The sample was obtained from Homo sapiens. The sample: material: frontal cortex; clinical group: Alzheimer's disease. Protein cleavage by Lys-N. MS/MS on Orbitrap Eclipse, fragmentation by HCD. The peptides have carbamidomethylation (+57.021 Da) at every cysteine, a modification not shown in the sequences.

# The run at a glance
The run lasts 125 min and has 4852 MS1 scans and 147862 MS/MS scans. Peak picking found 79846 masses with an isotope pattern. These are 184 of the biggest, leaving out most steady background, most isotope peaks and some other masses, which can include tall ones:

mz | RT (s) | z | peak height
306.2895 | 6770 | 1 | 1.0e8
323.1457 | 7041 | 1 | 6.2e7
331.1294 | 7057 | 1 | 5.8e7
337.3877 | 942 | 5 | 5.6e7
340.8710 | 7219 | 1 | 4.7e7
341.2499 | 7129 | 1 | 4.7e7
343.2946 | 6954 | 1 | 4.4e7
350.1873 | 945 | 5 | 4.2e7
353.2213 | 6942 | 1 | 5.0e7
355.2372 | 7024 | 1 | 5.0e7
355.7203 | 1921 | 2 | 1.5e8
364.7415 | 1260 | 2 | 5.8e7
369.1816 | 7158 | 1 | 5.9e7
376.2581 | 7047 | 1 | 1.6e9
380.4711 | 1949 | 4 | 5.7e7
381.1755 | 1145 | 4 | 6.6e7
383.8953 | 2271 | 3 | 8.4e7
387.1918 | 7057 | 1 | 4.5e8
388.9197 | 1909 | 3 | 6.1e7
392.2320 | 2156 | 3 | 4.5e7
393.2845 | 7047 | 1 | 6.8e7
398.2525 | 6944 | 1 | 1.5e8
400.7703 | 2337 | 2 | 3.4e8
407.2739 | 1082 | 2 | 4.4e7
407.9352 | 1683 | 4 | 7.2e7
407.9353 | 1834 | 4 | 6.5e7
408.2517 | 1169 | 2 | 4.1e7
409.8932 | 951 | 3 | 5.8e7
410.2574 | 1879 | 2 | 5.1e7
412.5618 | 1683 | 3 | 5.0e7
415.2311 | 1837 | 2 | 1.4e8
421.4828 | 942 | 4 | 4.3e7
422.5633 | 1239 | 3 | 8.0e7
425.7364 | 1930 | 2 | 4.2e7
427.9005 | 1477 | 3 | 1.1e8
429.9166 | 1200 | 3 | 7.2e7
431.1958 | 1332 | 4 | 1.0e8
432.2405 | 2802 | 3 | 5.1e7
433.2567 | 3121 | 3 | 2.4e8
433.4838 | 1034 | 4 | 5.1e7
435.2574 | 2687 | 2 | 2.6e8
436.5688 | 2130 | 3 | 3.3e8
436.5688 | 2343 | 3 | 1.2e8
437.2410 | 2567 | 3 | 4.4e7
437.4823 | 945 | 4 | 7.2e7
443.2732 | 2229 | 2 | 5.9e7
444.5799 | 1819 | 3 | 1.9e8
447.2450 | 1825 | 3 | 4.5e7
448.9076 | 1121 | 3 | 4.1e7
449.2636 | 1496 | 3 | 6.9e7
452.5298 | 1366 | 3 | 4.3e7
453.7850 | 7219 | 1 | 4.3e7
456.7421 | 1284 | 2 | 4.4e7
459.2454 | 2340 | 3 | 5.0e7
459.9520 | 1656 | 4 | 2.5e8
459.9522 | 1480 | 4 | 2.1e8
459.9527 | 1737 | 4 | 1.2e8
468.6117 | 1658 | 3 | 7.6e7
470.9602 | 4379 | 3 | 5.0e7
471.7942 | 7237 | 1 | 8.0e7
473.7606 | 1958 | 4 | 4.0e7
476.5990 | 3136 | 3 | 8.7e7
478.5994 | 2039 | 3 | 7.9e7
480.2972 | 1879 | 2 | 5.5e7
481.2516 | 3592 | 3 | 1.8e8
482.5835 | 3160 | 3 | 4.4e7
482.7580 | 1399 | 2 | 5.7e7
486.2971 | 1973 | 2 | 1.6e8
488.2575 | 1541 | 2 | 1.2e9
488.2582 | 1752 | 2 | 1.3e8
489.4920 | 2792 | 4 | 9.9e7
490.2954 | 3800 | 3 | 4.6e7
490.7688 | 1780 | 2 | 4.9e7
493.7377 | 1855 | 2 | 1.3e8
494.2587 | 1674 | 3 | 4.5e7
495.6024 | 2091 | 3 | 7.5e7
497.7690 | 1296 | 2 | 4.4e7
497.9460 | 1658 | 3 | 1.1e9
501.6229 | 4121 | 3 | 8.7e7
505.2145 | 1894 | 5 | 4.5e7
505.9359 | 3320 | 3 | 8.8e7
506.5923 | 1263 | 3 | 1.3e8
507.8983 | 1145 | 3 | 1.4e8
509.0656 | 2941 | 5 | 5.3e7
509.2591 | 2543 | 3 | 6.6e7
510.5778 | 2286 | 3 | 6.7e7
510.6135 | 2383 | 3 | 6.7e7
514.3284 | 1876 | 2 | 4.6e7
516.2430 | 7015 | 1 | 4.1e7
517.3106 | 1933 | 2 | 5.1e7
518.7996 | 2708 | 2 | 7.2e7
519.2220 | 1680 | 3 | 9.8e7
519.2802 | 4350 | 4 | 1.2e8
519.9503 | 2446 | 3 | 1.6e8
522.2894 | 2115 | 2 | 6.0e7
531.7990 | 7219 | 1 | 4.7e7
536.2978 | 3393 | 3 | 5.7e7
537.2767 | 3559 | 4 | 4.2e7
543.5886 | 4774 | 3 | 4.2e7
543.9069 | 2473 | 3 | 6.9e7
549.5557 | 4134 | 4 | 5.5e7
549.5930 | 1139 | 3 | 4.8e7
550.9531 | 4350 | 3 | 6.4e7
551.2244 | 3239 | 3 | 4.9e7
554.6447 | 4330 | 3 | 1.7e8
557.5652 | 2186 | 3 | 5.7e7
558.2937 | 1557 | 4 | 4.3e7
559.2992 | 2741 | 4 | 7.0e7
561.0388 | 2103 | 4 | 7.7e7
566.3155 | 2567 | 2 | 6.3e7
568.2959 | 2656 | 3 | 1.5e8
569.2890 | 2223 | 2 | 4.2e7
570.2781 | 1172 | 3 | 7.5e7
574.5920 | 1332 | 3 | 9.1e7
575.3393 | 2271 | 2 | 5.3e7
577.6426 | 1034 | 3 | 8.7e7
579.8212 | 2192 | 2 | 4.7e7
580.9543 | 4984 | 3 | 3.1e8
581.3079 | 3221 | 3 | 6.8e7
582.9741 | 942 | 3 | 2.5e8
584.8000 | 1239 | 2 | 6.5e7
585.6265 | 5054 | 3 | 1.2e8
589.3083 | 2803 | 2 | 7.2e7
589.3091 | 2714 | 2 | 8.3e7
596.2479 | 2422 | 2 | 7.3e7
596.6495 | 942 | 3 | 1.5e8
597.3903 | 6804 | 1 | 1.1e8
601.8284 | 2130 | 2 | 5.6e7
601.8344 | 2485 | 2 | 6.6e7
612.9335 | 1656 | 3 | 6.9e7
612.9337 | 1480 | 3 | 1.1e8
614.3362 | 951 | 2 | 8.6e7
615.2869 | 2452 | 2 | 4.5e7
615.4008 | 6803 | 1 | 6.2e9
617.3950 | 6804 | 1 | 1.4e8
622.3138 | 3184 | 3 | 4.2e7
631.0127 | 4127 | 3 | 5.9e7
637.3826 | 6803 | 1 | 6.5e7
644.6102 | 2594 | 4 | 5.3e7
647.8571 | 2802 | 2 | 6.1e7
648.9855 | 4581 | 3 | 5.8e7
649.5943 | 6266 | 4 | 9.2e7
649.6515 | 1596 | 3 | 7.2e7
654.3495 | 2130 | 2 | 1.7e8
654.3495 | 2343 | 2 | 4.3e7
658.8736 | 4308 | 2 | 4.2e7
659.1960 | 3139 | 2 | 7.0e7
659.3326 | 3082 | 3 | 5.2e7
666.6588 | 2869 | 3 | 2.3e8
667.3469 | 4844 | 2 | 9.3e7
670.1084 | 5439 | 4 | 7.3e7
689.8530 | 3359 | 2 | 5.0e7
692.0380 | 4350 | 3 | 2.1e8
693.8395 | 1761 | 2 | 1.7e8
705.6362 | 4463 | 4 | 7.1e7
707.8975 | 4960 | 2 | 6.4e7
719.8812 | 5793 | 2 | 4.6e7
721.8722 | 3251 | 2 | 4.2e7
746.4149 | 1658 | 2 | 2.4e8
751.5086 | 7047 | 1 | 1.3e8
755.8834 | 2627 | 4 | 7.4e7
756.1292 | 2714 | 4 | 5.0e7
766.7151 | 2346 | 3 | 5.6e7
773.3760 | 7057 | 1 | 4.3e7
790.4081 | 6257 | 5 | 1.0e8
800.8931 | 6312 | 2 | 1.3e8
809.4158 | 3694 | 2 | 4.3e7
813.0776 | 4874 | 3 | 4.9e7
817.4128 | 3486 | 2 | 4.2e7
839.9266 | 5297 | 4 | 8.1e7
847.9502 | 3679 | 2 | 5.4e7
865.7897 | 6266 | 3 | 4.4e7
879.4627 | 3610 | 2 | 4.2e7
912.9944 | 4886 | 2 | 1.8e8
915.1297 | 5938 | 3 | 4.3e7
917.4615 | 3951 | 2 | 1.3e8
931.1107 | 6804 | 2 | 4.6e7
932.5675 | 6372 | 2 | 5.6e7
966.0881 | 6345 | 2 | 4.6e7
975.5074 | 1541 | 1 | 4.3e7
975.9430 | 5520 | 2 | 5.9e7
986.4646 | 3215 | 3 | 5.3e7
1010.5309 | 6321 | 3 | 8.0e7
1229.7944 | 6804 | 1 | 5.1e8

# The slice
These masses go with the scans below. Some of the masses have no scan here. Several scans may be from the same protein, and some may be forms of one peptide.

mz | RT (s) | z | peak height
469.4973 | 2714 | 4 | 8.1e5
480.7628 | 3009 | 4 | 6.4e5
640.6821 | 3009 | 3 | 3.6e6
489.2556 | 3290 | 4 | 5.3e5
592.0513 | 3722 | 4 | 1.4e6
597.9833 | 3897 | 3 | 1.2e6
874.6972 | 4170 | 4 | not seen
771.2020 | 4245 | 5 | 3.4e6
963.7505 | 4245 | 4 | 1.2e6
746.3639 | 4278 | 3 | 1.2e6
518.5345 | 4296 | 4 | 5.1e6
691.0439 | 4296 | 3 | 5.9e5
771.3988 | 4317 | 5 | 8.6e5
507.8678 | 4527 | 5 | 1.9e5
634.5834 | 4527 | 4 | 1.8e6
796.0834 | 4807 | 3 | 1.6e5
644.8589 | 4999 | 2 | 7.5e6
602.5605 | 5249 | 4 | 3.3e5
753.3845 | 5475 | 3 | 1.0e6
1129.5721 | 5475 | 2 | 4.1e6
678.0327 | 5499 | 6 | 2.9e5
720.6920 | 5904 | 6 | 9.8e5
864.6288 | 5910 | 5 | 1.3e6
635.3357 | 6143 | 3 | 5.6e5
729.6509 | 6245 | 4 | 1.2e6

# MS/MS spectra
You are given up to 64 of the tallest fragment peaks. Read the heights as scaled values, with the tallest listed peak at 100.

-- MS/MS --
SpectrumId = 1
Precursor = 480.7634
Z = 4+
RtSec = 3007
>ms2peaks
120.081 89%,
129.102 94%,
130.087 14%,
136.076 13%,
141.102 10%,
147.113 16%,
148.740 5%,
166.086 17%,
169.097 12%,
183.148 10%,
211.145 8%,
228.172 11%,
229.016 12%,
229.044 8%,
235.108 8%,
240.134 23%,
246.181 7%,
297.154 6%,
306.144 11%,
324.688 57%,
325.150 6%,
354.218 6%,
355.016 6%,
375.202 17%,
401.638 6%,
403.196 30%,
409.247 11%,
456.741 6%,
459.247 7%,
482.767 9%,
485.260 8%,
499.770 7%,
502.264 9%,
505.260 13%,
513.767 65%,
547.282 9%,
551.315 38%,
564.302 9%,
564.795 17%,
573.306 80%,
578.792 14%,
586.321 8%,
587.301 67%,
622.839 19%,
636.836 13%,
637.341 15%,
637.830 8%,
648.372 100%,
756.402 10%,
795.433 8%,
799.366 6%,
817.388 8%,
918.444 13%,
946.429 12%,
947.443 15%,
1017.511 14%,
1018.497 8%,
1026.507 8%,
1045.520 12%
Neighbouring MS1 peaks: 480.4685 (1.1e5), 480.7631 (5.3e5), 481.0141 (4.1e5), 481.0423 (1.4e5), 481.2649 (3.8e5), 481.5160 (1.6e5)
Peptide: KVEVNDRQGFVPAAYVK
Estimated confidence: near certain, 99%
Source protein: Spectrin alpha chain, non-erythrocytic 1 (SPTAN1, Q13813)
Matched peaks:
147.113  y1+
246.181  y2+
409.247  y3+
551.315  y5+
648.372  y6+
324.688  y6++
228.172  b2+
485.260  b8++
513.767  b9++
587.301  b10++
636.836  b11++
756.402  b14++
129.102  y1-H2O+
130.087  y1-NH3+
211.145  b2-NH3+
505.260  b9-NH3++
578.792  b10-NH3++
141.102  int(PA-CO)
169.097  int(PA)
235.108  int(AY)
240.134  int(PAA)
306.144  int(AAY)
403.196  int(PAAY)
502.264  int(PAAYV)
120.081  immonium F
136.076  immonium Y
637.341  b11++ isotope

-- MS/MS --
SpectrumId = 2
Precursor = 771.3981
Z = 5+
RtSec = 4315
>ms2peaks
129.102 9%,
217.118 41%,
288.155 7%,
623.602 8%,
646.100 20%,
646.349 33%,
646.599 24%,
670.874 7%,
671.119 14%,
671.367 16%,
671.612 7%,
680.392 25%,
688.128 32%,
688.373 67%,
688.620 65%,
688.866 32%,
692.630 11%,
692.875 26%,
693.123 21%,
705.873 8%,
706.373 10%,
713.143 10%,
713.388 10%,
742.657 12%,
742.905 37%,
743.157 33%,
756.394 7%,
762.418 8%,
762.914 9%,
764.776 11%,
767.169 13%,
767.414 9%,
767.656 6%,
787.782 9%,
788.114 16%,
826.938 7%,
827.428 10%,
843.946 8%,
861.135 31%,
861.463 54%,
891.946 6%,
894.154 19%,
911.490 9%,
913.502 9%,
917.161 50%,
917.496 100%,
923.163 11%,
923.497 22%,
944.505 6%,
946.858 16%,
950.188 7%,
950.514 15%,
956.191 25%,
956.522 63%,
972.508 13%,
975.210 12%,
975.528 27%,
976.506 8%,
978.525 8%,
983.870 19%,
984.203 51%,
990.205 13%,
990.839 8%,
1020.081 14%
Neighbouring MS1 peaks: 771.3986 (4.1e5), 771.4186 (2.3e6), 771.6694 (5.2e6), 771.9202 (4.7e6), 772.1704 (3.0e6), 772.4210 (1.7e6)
Peptide: no confident match

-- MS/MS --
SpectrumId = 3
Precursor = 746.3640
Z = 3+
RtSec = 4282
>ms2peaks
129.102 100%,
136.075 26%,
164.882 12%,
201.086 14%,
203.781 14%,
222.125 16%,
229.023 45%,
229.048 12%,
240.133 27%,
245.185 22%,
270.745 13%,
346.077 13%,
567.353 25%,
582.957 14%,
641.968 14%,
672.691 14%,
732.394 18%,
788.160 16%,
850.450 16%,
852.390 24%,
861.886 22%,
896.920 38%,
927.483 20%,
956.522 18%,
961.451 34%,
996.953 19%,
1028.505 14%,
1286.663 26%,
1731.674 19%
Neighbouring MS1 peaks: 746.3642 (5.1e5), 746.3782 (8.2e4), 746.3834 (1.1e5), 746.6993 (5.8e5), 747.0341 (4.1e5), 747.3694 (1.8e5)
Peptide: KEPIVGSTDYGKDEDSAEALL
Estimated confidence: very likely, 90%
Source protein: Spectrin alpha chain, non-erythrocytic 1 (SPTAN1, Q13813)
Matched peaks:
245.185  y2+
567.353  b5+
927.483  b9+
896.920  b17++
961.451  b18++
996.953  b19++
240.133  b2-H2O+
852.390  b16-H2O++
136.075  immonium Y

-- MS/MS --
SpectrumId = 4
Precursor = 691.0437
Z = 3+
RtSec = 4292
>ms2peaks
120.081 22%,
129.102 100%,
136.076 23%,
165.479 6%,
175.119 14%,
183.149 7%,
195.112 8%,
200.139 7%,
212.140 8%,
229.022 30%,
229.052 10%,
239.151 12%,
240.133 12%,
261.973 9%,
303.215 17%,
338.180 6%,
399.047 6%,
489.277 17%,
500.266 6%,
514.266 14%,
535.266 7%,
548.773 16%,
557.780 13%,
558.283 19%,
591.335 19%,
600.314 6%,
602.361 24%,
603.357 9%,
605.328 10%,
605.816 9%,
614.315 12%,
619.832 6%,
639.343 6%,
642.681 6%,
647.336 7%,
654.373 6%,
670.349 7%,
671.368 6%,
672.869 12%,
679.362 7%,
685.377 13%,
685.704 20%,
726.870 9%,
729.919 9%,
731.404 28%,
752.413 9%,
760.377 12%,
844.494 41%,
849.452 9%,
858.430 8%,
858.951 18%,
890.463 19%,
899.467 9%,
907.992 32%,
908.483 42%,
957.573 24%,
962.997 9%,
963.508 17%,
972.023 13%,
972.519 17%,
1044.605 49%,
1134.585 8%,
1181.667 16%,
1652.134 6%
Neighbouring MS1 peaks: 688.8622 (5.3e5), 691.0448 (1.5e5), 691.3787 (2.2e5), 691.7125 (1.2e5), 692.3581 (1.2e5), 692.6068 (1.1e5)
Peptide: KQVEELYHSLLELGEKR
Estimated confidence: near certain, 99%
Source protein: Spectrin alpha chain, non-erythrocytic 1 (SPTAN1, Q13813)
Matched peaks:
175.119  y1+
303.215  y2+
489.277  y4+
602.361  y5+
731.404  y6+
844.494  y7+
957.573  y8+
1044.605  y9+
1181.667  y10+
591.335  y10++
672.869  y11++
907.992  y15++
972.023  y16++
614.315  b5+
890.463  b7+
514.266  b8++
557.780  b9++
849.452  y14-H2O++
899.467  y15-NH3++
963.508  y16-NH3++
239.151  b2-H2O+
240.133  b2-NH3+
120.081  b2-H2O++
548.773  b9-H2O++
605.816  b10-NH3++
726.870  b12-NH3++
685.377  parent-NH3+++
338.180  int(HSL)
136.076  immonium Y
972.519  y16++ isotope

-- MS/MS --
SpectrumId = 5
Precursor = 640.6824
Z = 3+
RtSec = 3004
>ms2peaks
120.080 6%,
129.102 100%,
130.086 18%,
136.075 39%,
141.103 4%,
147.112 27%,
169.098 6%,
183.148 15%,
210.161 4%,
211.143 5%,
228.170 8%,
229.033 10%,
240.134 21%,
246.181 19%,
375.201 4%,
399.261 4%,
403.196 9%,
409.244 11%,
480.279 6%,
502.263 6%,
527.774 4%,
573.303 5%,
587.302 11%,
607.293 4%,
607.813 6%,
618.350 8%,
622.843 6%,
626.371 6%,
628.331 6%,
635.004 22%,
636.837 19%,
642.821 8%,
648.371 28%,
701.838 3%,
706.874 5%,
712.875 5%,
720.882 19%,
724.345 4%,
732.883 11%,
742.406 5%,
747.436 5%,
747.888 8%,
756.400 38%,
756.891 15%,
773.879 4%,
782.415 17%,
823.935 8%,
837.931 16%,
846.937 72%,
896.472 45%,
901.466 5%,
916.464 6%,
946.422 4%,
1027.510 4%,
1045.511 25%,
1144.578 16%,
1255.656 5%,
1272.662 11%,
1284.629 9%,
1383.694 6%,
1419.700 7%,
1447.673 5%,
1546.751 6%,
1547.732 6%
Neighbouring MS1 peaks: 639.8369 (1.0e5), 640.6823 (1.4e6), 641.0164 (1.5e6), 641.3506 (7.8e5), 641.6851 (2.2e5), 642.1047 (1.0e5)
The same neutral mass as scan 1, in a different charge state and at about the same time. Shared peaks include that scan's b2+, b10++, b11++, b14++, y1+, y2+, y3+ and y6+.
Peptide: KVEVNDRQGFVPAAYVK
Estimated confidence: near certain, 99%
Source protein: Spectrin alpha chain, non-erythrocytic 1 (SPTAN1, Q13813)
Matched peaks:
147.112  y1+
246.181  y2+
409.244  y3+
480.279  y4+
648.371  y6+
747.436  y7+
618.350  y11++
732.883  y13++
782.415  y14++
846.937  y15++
896.472  y16++
228.170  b2+
587.302  b10++
1272.662  b11+
636.837  b11++
720.882  b13++
756.400  b14++
837.931  b15++
129.102  y1-H2O+
130.086  y1-NH3+
210.161  b2-H2O+
211.143  b2-NH3+
747.888  b14-NH3++
635.004  parent-NH3+++
141.103  int(PA-CO)
169.098  int(PA)
240.134  int(PAA)
403.196  int(PAAY)
502.263  int(PAAYV)
120.080  immonium F
136.075  immonium Y

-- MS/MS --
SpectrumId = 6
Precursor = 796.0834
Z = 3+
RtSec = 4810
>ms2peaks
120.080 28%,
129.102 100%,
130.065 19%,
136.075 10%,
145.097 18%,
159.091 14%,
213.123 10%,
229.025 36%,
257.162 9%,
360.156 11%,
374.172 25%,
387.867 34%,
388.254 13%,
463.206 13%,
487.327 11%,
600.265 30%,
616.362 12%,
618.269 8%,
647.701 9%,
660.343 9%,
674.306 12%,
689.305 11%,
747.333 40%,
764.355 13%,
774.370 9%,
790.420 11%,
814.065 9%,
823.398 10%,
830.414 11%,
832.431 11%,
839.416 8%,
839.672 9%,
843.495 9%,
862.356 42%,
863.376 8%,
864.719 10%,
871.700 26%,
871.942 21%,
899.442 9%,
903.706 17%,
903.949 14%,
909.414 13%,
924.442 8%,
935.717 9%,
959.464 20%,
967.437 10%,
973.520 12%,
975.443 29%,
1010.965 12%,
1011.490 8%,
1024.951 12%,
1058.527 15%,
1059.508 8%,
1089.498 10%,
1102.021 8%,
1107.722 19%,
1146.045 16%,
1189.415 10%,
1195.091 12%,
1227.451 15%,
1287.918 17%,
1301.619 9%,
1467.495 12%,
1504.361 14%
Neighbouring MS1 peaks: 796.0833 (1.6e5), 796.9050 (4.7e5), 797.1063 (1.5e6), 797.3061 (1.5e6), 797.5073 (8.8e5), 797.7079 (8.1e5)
Peptide: KEAALTSEEVGADLEQVEVLQK
Estimated confidence: very likely, 90%
Source protein: Spectrin alpha chain, non-erythrocytic 1 (SPTAN1, Q13813)
Matched peaks:
388.254  y3+
487.327  y4+
616.362  y5+
843.495  y7+
830.414  b8+
959.464  b9+
1058.527  b10+
1301.619  b13+
129.102  y1-H2O+
790.420  parent-NH3+++

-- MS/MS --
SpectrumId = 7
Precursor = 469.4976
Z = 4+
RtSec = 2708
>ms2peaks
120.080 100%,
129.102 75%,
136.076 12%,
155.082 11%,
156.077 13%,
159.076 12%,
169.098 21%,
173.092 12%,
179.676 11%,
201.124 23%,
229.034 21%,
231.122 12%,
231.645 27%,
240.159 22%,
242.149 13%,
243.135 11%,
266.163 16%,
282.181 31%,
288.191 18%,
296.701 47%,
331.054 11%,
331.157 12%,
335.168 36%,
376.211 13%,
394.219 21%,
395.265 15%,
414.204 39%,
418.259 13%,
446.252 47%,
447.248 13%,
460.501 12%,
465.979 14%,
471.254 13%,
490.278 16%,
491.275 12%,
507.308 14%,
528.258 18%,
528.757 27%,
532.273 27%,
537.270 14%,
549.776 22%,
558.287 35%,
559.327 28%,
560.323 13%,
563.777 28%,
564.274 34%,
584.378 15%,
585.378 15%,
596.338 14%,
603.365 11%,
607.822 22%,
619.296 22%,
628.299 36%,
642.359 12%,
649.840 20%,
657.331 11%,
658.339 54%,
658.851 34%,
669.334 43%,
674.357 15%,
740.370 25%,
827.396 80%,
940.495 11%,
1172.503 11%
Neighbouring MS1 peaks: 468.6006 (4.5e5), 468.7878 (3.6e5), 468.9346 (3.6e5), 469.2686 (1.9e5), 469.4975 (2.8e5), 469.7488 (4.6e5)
Peptide: KHQLLEADISAHEDRL
Estimated confidence: near certain, 99%
Source protein: Spectrin alpha chain, non-erythrocytic 1 (SPTAN1, Q13813)
Matched peaks:
532.273  y4+
669.334  y5+
335.168  y5++
740.370  y6+
827.396  y7+
414.204  y7++
940.495  y8+
528.258  y9++
563.777  y10++
628.299  y11++
537.270  y14+++
266.163  b2+
394.219  b3+
507.308  b4+
619.296  y11-H2O++
376.211  b3-H2O+
490.278  b4-NH3+
603.365  b5-NH3+
564.274  y10++ isotope

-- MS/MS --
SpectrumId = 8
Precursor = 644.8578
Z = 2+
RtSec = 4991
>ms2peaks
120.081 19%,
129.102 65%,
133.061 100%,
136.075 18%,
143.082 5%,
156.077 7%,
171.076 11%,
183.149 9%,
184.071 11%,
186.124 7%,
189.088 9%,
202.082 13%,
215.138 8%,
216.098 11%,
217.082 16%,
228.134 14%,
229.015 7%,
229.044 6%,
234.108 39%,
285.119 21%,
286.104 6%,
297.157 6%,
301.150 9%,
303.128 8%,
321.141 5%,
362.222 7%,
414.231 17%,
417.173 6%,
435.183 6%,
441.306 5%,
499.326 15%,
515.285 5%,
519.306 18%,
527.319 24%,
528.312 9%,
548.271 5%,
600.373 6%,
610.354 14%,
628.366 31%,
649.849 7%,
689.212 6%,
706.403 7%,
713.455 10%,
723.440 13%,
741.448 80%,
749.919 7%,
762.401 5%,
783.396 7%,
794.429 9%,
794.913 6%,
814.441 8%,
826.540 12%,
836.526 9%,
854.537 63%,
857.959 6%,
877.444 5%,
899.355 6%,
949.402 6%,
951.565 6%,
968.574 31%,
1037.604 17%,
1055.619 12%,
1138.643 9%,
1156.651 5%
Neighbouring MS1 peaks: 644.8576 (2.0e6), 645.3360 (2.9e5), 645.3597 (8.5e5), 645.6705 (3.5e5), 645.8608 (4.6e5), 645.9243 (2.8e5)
Peptide: KGDILTLLNSTN
Estimated confidence: near certain, 99%
Source protein: Spectrin alpha chain, non-erythrocytic 1 (SPTAN1, Q13813)
Matched peaks:
133.061  y1+
234.108  y2+
321.141  y3+
435.183  y4+
548.271  y5+
762.401  y7+
186.124  b2+
301.150  b3+
414.231  b4+
527.319  b5+
628.366  b6+
741.448  b7+
854.537  b8+
968.574  b9+
1055.619  b10+
528.312  b10++
1156.651  b11+
216.098  y2-H2O+
217.082  y2-NH3+
303.128  y3-H2O+
417.173  y4-H2O+
610.354  b6-H2O+
723.440  b7-H2O+
362.222  b7-H2O++
836.526  b8-H2O+
951.565  b9-NH3+
1037.604  b10-H2O+
519.306  b10-H2O++
1138.643  b11-H2O+
499.326  a5+
600.373  a6+
713.455  a7+
826.540  a8+
171.076  int(ST-H2O)
184.071  int(NS-H2O)
189.088  int(ST)
202.082  int(NS)
215.138  int(LT)
228.134  int(LN)
441.306  int(ILTL)

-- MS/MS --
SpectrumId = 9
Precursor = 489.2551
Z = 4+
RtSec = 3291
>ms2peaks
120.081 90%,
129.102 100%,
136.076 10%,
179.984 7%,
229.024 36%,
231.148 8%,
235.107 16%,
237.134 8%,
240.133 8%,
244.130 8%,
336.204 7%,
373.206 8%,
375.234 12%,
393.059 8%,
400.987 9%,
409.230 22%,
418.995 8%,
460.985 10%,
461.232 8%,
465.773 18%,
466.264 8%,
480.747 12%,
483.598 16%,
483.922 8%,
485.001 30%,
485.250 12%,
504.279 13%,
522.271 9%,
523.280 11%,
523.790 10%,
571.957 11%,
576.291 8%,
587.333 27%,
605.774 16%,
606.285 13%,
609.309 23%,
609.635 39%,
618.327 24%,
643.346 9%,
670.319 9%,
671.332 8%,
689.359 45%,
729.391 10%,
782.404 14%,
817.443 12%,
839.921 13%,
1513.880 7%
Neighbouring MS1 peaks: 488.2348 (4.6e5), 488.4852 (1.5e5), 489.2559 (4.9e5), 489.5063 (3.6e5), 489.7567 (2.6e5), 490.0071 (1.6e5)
Peptide: KFDDFQKDLKANESRL
Estimated confidence: near certain, 99%
Source protein: Spectrin alpha chain, non-erythrocytic 1 (SPTAN1, Q13813)
Matched peaks:
375.234  y3+
504.279  y4+
618.327  y5+
689.359  y6+
817.443  y7+
409.230  y7++
465.773  y8++
523.280  y9++
587.333  y10++
483.598  y12+++
782.404  y13++
839.921  y14++
609.309  y15+++
244.130  y4-NH3++
485.001  parent-NH3++++
120.081  immonium F
485.250  parent-NH3++++ isotope

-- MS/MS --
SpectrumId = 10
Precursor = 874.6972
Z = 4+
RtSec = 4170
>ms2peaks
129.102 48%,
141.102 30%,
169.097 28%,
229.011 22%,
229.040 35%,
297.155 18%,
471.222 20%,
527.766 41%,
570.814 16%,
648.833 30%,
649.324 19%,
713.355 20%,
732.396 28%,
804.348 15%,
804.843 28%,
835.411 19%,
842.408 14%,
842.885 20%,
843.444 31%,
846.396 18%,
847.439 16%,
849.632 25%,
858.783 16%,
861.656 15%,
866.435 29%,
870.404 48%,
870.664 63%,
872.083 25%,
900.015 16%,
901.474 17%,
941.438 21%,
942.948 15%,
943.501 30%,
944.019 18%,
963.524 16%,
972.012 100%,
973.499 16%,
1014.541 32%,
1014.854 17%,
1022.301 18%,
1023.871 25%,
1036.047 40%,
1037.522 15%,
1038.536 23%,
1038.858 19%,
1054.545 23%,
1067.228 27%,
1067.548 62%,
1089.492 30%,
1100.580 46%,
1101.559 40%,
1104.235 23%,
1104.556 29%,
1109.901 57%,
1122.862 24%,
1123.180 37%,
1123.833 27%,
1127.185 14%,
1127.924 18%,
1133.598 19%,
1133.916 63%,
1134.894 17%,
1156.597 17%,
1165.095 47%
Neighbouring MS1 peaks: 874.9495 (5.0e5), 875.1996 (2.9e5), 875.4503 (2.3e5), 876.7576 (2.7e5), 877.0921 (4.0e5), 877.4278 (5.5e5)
Peptide: PAQSASRENLLEEQGSIALRQEQIDNQTRIT
Estimated confidence: very likely, 90%
Source protein: Spectrin alpha chain, non-erythrocytic 1 (SPTAN1, Q13813)
Matched peaks:
732.396  y6+
847.439  y7+
843.444  y14++
943.501  y16++
972.012  y17++
1036.047  y18++
1100.580  y19++
1165.095  y20++
1014.541  y26+++
1067.228  y28+++
1109.901  y29+++
1133.598  y30+++
169.097  b2+
297.155  b3+
941.438  b9+
471.222  b9++
1054.545  b10+
527.766  b10++
648.833  b12++
713.355  b13++
963.524  y17-NH3++
1156.597  y20-NH3++
1067.548  b20-NH3++
141.102  a2+

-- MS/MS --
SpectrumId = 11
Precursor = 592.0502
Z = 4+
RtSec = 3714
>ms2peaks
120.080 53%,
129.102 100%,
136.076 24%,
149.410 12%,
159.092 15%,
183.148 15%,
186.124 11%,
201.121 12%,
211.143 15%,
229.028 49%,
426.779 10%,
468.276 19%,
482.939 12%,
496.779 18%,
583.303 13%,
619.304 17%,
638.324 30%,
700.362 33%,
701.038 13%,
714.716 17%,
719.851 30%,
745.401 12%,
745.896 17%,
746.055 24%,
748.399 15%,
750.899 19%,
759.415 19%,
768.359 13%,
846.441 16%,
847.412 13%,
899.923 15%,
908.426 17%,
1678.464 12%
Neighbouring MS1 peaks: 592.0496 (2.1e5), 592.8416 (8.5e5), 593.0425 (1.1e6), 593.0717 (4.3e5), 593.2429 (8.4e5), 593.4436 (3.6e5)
Peptide: KEPIVGSTDYGKDEDSAEALLK
Estimated confidence: toss-up, 60%
Close rivals: anything else (toss-up, 40%)
Source protein: Spectrin alpha chain, non-erythrocytic 1 (SPTAN1, Q13813), if the peptide is right
Matched peaks:
846.441  y8+
719.851  y13++
899.923  y17++
468.276  b4+
638.324  b12++
129.102  y1-H2O+
768.359  y14-H2O++
136.076  immonium Y

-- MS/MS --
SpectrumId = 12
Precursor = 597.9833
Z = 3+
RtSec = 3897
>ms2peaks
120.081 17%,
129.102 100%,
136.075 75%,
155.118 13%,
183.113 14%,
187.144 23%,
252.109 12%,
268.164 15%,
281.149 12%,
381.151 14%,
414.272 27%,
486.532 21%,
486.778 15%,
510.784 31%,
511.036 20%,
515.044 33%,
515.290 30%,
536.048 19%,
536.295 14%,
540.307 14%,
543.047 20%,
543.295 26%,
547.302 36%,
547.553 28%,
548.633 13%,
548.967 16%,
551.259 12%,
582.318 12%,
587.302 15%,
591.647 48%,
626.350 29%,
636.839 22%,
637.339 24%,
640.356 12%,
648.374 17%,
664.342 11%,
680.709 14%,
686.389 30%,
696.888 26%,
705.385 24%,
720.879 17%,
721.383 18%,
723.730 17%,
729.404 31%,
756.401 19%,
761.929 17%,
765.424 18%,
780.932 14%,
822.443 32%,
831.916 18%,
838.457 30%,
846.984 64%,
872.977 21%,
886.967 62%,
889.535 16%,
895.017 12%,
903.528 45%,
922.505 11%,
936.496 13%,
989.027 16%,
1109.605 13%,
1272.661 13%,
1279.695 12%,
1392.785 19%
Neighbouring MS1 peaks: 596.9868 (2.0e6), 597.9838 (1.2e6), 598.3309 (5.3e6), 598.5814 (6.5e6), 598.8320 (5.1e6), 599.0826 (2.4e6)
Relative to scan 1, the neutral mass is about 128.10 Da lighter. Recurring here: scan 1's b10++, b11++ and b14++. Shifted by that mass: that scan's y3+ to 281.149 (y2+ here).
Peptide: KVEVNDRQGFVPAAYV
Estimated confidence: very likely, 90%
Source protein: Spectrin alpha chain, non-erythrocytic 1 (SPTAN1, Q13813)
Matched peaks:
281.149  y2+
587.302  b10++
1272.661  b11+
636.839  b11++
720.879  b13++
756.401  b14++
120.081  immonium F
136.075  immonium Y
637.339  b11++ isotope
721.383  b13++ isotope

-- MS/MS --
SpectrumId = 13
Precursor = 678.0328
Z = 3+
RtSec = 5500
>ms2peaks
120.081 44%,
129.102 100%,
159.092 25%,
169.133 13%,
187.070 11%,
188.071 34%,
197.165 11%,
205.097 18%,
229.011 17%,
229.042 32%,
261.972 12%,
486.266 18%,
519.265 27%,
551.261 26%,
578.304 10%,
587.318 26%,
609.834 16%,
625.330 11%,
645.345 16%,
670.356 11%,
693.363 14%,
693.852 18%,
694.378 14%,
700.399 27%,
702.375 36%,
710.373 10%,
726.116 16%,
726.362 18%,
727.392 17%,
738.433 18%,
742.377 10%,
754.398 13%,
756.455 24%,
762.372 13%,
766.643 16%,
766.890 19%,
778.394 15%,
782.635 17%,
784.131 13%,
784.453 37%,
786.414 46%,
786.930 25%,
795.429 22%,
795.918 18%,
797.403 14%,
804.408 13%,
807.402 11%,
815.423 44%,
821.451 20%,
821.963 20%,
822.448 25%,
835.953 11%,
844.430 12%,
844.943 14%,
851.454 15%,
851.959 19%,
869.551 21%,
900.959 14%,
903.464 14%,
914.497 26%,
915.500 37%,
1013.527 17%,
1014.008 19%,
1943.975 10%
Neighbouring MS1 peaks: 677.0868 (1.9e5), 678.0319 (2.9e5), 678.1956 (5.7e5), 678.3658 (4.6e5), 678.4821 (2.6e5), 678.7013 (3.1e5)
Peptide: KKGDILTLLNSTNKDWW
Estimated confidence: very likely, 90%
Source protein: Spectrin alpha chain, non-erythrocytic 1 (SPTAN1, Q13813)
Matched peaks:
205.097  y1+
129.102  b2++
756.455  b7+
869.551  b8+
821.451  b15++
914.497  b16++
159.092  immonium W

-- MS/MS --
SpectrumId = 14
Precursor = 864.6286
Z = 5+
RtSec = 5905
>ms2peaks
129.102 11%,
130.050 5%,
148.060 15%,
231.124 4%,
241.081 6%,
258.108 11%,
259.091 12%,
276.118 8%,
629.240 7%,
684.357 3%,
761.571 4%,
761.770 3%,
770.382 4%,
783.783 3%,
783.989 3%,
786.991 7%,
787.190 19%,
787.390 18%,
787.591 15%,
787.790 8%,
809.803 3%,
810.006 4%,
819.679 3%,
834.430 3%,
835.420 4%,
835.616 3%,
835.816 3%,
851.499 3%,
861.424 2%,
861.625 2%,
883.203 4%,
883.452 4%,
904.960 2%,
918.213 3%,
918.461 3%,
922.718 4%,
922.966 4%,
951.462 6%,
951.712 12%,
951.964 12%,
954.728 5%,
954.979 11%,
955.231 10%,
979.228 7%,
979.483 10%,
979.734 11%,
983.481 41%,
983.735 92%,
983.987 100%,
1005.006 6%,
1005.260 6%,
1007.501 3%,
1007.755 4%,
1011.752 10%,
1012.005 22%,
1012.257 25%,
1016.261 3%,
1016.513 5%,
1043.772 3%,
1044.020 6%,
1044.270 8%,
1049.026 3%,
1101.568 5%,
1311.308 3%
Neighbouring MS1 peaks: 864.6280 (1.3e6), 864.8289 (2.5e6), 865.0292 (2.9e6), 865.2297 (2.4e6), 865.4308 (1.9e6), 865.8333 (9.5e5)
Peptide: KHEGFERDLAALGDKVNSLGETAERLIQSHPESAEDLQE
Estimated confidence: toss-up, 60%
Close rivals: anything else (toss-up, 40%)
Source protein: Spectrin alpha chain, non-erythrocytic 1 (SPTAN1, Q13813), if the peptide is right
Matched peaks:
148.060  y1+
276.118  y2+
684.357  b12++
770.382  b14++
834.430  b15++
1101.568  b30+++
130.050  y1-H2O+
258.108  y2-H2O+
259.091  y2-NH3+

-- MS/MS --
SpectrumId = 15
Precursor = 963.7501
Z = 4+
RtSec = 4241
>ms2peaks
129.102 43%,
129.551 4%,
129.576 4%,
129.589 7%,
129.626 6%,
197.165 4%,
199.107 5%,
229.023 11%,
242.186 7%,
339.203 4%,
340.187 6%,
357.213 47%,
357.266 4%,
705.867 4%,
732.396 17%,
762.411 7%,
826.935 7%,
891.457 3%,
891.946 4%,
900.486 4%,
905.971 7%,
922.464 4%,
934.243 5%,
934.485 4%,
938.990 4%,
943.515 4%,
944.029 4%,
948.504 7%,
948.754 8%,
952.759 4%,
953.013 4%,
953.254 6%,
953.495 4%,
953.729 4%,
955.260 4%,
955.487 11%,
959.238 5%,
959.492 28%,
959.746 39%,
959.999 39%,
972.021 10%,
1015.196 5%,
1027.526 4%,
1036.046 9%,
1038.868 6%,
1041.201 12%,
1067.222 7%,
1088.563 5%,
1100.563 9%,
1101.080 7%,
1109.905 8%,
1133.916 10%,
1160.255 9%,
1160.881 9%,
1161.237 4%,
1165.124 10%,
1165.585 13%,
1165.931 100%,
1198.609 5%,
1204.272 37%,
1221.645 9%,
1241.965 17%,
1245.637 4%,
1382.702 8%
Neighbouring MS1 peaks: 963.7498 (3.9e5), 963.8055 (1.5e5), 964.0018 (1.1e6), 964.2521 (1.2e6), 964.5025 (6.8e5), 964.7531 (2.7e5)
Against scan 10, the neutral mass is about 356.21 Da heavier. Recurring here: scan 10's y6+, y16++, y17++, y18++, y19++, y28+++ and y29+++. Shifted by that mass, divided by the ion's charge: that scan's b10++ to 705.867 (b13++ here), b12++ to 826.935 (b15++ here), b13++ to 891.457 (b16++ here).
Peptide: KLDPAQSASRENLLEEQGSIALRQEQIDNQTRIT
Estimated confidence: very likely, 90%
Source protein: Spectrin alpha chain, non-erythrocytic 1 (SPTAN1, Q13813)
Matched peaks:
732.396  y6+
1088.563  y9+
943.515  y16++
972.021  y17++
1036.046  y18++
1100.563  y19++
1221.645  y21++
1067.222  y28+++
1109.905  y29+++
1165.931  y31+++
1204.272  y32+++
1241.965  y33+++
242.186  b2+
357.213  b3+
705.867  b13++
762.411  b14++
826.935  b15++
891.457  b16++
955.487  b17++
1027.526  b19++
1382.702  b25++
934.485  y16-H2O++
339.203  b3-H2O+
340.187  b3-NH3+
1165.585  b11-H2O+
1245.637  b23-NH3++
959.238  parent-H2O++++
959.492  parent-NH3++++
959.746  parent-NH3++++ isotope
959.999  parent-NH3++++ 2nd isotope

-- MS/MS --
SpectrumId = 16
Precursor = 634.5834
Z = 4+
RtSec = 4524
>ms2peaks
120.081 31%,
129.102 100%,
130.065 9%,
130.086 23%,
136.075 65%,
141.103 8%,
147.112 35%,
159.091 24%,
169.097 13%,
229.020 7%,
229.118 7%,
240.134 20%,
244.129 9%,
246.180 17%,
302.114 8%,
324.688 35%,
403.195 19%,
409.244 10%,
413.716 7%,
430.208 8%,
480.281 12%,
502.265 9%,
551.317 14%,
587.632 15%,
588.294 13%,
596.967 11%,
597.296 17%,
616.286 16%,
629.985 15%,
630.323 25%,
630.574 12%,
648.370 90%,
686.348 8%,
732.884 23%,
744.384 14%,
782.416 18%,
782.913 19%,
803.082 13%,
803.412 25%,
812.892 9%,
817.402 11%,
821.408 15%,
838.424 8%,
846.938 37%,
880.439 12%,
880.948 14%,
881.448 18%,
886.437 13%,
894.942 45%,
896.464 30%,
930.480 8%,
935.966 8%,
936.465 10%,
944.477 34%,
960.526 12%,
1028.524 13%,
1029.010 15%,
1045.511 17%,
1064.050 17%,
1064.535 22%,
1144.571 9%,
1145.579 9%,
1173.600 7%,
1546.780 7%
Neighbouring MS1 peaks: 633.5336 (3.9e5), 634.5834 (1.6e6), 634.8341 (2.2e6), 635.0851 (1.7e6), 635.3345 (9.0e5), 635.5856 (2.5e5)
Against scan 5, the neutral mass is about 615.28 Da heavier. The peaks in common include scan 5's y2+, y3+, y4+, y6+, y13++, y14++, y15++ and y16++. Moved by the same mass, divided by the ion's charge: that scan's b10++ to 894.942 (b14++ here), b11++ to 944.477 (b15++ here), b13++ to 1028.524 (b17++ here), b14++ to 1064.050 (b18++ here), b15++ to 1145.579 (b19++ here).
Peptide: KDWWKVEVNDRQGFVPAAYVK
Estimated confidence: near certain, 99%
Source protein: Spectrin alpha chain, non-erythrocytic 1 (SPTAN1, Q13813)
Matched peaks:
147.112  y1+
246.180  y2+
409.244  y3+
480.281  y4+
551.317  y5+
648.370  y6+
324.688  y6++
732.884  y13++
782.416  y14++
846.938  y15++
896.464  y16++
960.526  y17++
803.082  y20+++
244.129  b2+
430.208  b3+
616.286  b4+
744.384  b5+
821.408  b13++
894.942  b14++
596.967  b14+++
944.477  b15++
629.985  b15+++
1028.524  b17++
1064.050  b18++
1145.579  b19++
129.102  y1-H2O+
130.086  y1-NH3+
1546.780  y14-NH3+
838.424  y15-NH3++
413.716  b6-NH3++
812.892  b13-NH3++
886.437  b14-NH3++
935.966  b15-NH3++
588.294  a4+
630.323  parent-NH3++++
141.103  int(PA-CO)
169.097  int(PA)
229.118  int(VE)
240.134  int(PAA)
302.114  int(DW)
403.195  int(PAAY)
502.265  int(PAAYV)
120.081  immonium F
136.075  immonium Y
159.091  immonium W
597.296  b14+++ isotope
630.574  parent-NH3++++ isotope
782.913  y14++ isotope
803.412  y20+++ isotope
936.465  b15-NH3++ isotope

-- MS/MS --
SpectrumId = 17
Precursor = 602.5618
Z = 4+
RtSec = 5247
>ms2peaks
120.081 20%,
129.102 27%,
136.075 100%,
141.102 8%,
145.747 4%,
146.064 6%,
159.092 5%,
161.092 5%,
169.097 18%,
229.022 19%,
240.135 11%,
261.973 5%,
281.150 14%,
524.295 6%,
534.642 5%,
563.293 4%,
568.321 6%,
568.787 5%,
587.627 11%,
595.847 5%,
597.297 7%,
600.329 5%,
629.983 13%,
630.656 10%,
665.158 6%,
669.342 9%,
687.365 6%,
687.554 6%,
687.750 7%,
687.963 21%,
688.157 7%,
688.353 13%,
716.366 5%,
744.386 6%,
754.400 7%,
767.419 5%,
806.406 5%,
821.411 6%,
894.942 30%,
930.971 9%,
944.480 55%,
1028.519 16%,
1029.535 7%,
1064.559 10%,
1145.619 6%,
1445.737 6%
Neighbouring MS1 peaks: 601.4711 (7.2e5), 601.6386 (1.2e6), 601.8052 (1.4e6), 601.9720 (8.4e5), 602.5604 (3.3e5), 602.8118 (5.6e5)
Against scan 16, this peptide measures about 128.09 Da lighter. Recurring here: that scan's b5+, b13++, b14++, b15++, b15+++ and b17++. Shifted by that mass: scan 16's y3+ to 281.150 (y2+ here).
Peptide: KDWWKVEVNDRQGFVPAAYV
Estimated confidence: very likely, 90%
Source protein: Spectrin alpha chain, non-erythrocytic 1 (SPTAN1, Q13813)
Matched peaks:
281.150  y2+
744.386  b5+
821.411  b13++
894.942  b14++
944.480  b15++
629.983  b15+++
1028.519  b17++
141.102  int(PA-CO)
169.097  int(PA)
240.135  int(PAA)
600.329  int(WWKV)
120.081  immonium F
136.075  immonium Y
159.092  immonium W

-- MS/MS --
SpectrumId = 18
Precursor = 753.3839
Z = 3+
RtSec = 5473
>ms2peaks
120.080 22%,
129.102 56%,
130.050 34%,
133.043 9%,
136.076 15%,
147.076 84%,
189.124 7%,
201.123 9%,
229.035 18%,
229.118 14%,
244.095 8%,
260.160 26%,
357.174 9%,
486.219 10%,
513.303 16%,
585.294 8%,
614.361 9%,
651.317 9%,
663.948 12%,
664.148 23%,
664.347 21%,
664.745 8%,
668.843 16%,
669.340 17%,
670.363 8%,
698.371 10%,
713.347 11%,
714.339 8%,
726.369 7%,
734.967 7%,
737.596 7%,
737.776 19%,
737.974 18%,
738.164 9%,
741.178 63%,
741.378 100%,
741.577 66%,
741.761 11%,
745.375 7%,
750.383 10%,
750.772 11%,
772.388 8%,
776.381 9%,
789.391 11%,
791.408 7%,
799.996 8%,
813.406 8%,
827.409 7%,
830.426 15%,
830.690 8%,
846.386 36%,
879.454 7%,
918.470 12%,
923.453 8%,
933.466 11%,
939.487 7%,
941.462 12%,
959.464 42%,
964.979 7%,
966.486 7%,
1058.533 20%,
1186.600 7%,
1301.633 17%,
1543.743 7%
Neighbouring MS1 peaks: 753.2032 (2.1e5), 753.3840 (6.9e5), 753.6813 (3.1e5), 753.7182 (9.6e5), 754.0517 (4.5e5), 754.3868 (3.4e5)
Compared with scan 6, the neutral mass is about 128.10 Da lighter. Recurring here: scan 6's b8+, b9+, b10+ and b13+. Moved by the same mass: that scan's y3+ to 260.160 (y2+ here).
Peptide: KEAALTSEEVGADLEQVEVLQ
Estimated confidence: near certain, 99%
Source protein: Spectrin alpha chain, non-erythrocytic 1 (SPTAN1, Q13813)
Matched peaks:
147.076  y1+
260.160  y2+
513.303  b5+
614.361  b6+
830.426  b8+
959.464  b9+
1058.533  b10+
1186.600  b12+
1301.633  b13+
651.317  b13++
1543.743  b15+
772.388  b15++
130.050  y1-NH3+
698.371  y6-NH3+
827.409  y7-NH3+
813.406  b8-NH3+
941.462  b9-H2O+
585.294  b12-NH3++
244.095  int(GAD)
357.174  int(EQV)
486.219  int(DLEQ)

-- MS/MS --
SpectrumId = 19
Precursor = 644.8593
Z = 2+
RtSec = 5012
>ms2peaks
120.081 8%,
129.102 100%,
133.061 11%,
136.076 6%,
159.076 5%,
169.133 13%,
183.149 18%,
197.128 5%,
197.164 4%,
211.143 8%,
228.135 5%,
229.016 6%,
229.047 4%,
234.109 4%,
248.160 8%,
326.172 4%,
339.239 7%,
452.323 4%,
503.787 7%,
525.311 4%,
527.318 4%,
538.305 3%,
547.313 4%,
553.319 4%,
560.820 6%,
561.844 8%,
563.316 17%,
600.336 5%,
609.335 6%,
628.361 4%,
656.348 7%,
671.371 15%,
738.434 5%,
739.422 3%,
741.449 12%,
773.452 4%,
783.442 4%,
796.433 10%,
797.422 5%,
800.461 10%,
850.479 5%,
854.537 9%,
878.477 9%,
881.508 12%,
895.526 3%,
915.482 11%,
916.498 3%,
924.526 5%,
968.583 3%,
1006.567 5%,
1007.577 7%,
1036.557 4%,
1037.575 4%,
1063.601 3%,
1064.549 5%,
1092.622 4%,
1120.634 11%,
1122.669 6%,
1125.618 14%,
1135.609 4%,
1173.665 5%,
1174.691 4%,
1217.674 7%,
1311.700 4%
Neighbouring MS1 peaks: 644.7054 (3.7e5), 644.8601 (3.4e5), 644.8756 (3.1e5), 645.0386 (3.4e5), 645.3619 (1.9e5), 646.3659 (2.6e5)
The same precursor as scan 8 and at about the same time. Recurring here: that scan's b5+, b6+, b7+, b8+, b9+, y1+ and y2+.
Peptide: KGDILTLLNSTN
Estimated confidence: very likely, 90%
Source protein: Spectrin alpha chain, non-erythrocytic 1 (SPTAN1, Q13813)
Matched peaks:
133.061  y1+
234.109  y2+
527.318  b5+
628.361  b6+
741.449  b7+
854.537  b8+
968.583  b9+

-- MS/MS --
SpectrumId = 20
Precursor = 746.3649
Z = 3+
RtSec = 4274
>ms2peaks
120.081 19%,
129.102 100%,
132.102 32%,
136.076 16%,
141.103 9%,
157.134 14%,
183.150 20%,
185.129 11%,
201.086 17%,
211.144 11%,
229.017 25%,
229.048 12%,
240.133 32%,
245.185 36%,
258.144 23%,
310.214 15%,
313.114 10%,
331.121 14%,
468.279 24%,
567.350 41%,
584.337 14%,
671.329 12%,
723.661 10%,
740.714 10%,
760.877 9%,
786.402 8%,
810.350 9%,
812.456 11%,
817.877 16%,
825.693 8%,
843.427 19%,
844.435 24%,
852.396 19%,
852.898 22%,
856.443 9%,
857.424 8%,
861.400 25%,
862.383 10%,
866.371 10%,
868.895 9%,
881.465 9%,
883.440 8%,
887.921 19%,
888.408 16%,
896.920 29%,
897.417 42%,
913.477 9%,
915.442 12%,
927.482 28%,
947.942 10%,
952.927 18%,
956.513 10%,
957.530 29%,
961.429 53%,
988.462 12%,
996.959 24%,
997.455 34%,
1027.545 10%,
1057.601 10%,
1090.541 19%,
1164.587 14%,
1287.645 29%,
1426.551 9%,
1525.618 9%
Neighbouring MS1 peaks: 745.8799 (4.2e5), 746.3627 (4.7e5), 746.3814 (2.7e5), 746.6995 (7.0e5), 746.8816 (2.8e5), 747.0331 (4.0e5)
Same precursor as scan 3 and at about the same time. Recurring here: scan 3's b5+, b9+, b17++, b18++, b19++ and y2+.
Peptide: KEPIVGSTDYGKDEDSAEALL
Estimated confidence: near certain, 98%
Source protein: Spectrin alpha chain, non-erythrocytic 1 (SPTAN1, Q13813)
Matched peaks:
132.102  y1+
245.185  y2+
258.144  b2+
468.279  b4+
567.350  b5+
812.456  b8+
927.482  b9+
1090.541  b10+
817.877  b15++
861.400  b16++
896.920  b17++
961.429  b18++
996.959  b19++
240.133  b2-H2O+
852.396  b16-H2O++
852.898  b16-NH3++
887.921  b17-H2O++
888.408  b17-NH3++
952.927  b18-NH3++
157.134  int(AL-CO)
183.150  int(PI-CO)
185.129  int(AL)
201.086  int(AE)
211.144  int(PI)
310.214  int(PIV)
136.076  immonium Y
897.417  b17++ isotope
997.455  b19++ isotope

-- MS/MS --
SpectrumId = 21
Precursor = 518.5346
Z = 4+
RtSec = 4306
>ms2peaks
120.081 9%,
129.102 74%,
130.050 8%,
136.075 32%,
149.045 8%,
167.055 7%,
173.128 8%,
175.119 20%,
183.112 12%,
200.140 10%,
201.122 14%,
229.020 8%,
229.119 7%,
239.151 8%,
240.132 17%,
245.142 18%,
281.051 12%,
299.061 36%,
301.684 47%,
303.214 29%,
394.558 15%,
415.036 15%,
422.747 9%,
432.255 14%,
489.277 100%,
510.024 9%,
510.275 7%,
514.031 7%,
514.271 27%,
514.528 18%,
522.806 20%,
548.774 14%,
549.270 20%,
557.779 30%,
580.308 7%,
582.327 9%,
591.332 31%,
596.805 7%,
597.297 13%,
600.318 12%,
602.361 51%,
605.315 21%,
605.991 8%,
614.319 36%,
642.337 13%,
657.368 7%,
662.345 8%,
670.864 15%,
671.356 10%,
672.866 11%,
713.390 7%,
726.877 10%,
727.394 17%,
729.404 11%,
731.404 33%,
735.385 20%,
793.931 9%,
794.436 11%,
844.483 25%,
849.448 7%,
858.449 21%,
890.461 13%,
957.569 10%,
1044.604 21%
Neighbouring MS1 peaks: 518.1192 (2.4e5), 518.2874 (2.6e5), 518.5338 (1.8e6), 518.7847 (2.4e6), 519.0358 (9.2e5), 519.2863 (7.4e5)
The same neutral mass as scan 4, in a different charge state and at about the same time. The peaks in common include scan 4's y4+, y5+, y6+, y7+, y8+, y9+, y10++ and y11++.
Peptide: KQVEELYHSLLELGEKR
Estimated confidence: near certain, 99%
Source protein: Spectrin alpha chain, non-erythrocytic 1 (SPTAN1, Q13813)
Matched peaks:
175.119  y1+
303.214  y2+
432.255  y3+
489.277  y4+
245.142  y4++
602.361  y5+
301.684  y5++
731.404  y6+
844.483  y7+
422.747  y7++
957.569  y8+
1044.604  y9+
522.806  y9++
591.332  y10++
394.558  y10+++
672.866  y11++
729.404  y12++
793.931  y13++
858.449  y14++
614.319  b5+
727.394  b6+
890.461  b7+
557.779  b9++
670.864  b11++
735.385  b12++
713.390  y6-H2O+
582.327  y10-H2O++
849.448  y14-H2O++
239.151  b2-H2O+
240.132  b2-NH3+
120.081  b2-H2O++
548.774  b9-H2O++
549.270  b9-NH3++
605.315  b10-H2O++
662.345  b11-NH3++
726.877  b12-NH3++
514.031  parent-H2O++++
173.128  int(SL-CO)
183.112  int(SL-H2O)
201.122  int(SL)
229.119  int(VE)
136.075  immonium Y
794.436  y13++ isotope

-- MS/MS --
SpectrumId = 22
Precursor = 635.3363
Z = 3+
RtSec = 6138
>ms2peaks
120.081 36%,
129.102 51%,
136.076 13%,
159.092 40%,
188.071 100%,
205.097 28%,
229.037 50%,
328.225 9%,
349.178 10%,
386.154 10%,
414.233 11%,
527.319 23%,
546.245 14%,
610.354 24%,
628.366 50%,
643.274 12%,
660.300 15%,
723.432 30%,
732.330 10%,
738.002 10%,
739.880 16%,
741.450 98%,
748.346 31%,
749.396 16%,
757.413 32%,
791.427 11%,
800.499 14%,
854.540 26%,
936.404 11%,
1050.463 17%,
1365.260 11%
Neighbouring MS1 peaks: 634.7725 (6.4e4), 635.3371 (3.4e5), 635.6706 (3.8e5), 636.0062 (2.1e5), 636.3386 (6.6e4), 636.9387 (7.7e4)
Relative to scan 13, this peptide measures about 128.09 Da lighter. Shared peaks include scan 13's y1+. Shifted by that mass, divided by the ion's charge: scan 13's b7+ to 628.366 (b6+ here), b8+ to 741.450 (b7+ here), b15++ to 757.413 (b14++ here).
Peptide: KGDILTLLNSTNKDWW
Estimated confidence: near certain, 99%
Source protein: Spectrin alpha chain, non-erythrocytic 1 (SPTAN1, Q13813)
Matched peaks:
205.097  y1+
748.346  y5+
1050.463  y8+
414.233  b4+
527.319  b5+
628.366  b6+
741.450  b7+
854.540  b8+
757.413  b14++
610.354  b6-H2O+
328.225  int(ILT)
159.092  immonium W

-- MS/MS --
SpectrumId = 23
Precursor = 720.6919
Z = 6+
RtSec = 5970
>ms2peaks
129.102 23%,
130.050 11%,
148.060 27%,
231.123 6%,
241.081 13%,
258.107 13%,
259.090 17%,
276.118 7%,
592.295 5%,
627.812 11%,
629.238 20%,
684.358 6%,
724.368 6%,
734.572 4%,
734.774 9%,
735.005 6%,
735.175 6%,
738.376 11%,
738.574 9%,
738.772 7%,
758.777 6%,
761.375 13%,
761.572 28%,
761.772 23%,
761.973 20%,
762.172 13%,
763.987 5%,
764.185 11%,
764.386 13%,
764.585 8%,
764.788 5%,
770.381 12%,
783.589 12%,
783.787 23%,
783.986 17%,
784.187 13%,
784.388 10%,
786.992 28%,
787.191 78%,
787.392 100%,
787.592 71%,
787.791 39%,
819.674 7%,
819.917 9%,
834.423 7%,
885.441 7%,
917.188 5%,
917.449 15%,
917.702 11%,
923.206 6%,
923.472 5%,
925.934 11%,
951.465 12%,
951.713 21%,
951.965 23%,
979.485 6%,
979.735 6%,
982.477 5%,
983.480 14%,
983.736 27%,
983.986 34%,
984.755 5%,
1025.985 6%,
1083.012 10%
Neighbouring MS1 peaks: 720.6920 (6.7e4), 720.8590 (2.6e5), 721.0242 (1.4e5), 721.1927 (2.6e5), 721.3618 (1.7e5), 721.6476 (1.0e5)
Peptide: KHEGFERDLAALGDKVNSLGETAERLIQSHPESAEDLQE
Estimated confidence: toss-up, 60%
Close rivals: anything else (toss-up, 40%)
Source protein: Spectrin alpha chain, non-erythrocytic 1 (SPTAN1, Q13813), if the peptide is right
Matched peaks:
148.060  y1+
276.118  y2+
592.295  b10++
627.812  b11++
684.358  b12++
770.381  b14++
834.423  b15++
130.050  y1-H2O+
258.107  y2-H2O+
259.090  y2-NH3+
1083.012  y19-NH3++
761.375  b14-H2O++

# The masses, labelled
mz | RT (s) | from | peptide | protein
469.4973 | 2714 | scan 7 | KHQLLEADISAHEDRL | SPTAN1
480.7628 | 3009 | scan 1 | KVEVNDRQGFVPAAYVK | SPTAN1
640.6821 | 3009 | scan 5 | KVEVNDRQGFVPAAYVK | SPTAN1
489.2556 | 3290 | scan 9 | KFDDFQKDLKANESRL | SPTAN1
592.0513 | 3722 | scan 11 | KEPIVGSTDYGKDEDSAEALLK (uncertain) | SPTAN1, if the peptide is right
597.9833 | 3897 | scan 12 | KVEVNDRQGFVPAAYV | SPTAN1
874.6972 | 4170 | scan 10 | PAQSASRENLLEEQGSIALRQEQIDNQTRIT | SPTAN1
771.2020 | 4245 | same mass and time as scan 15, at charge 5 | KLDPAQSASRENLLEEQGSIALRQEQIDNQTRIT | SPTAN1
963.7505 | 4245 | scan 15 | KLDPAQSASRENLLEEQGSIALRQEQIDNQTRIT | SPTAN1
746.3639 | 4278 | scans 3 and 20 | KEPIVGSTDYGKDEDSAEALL | SPTAN1
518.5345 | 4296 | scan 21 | KQVEELYHSLLELGEKR | SPTAN1
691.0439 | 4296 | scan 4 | KQVEELYHSLLELGEKR | SPTAN1
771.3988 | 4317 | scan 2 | not assigned | -
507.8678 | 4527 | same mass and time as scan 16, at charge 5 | KDWWKVEVNDRQGFVPAAYVK | SPTAN1
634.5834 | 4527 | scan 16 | KDWWKVEVNDRQGFVPAAYVK | SPTAN1
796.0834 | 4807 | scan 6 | KEAALTSEEVGADLEQVEVLQK | SPTAN1
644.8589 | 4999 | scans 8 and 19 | KGDILTLLNSTN | SPTAN1
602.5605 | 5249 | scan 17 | KDWWKVEVNDRQGFVPAAYV | SPTAN1
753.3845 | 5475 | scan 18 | KEAALTSEEVGADLEQVEVLQ | SPTAN1
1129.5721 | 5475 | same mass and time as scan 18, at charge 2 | KEAALTSEEVGADLEQVEVLQ | SPTAN1
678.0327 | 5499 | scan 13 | KKGDILTLLNSTNKDWW | SPTAN1
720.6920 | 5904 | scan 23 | KHEGFERDLAALGDKVNSLGETAERLIQSHPESAEDLQE (uncertain) | SPTAN1, if the peptide is right
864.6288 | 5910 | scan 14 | KHEGFERDLAALGDKVNSLGETAERLIQSHPESAEDLQE (uncertain) | SPTAN1, if the peptide is right
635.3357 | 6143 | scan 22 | KGDILTLLNSTNKDWW | SPTAN1
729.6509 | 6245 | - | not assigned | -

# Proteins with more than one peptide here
- Scans 1, 3, 4, 5, 6, 7, 8, 9, 10, 12, 13, 15, 16, 17, 18, 19, 20, 21 and 22: 15 peptides of Spectrin alpha chain, non-erythrocytic 1 (SPTAN1, Q13813). These scans cover residues 909-929, 989-1056, 1067-1083, 1110-1147 and 1699-1714 of its 2472 residues. Scans 11, 14 and 23 may belong here too.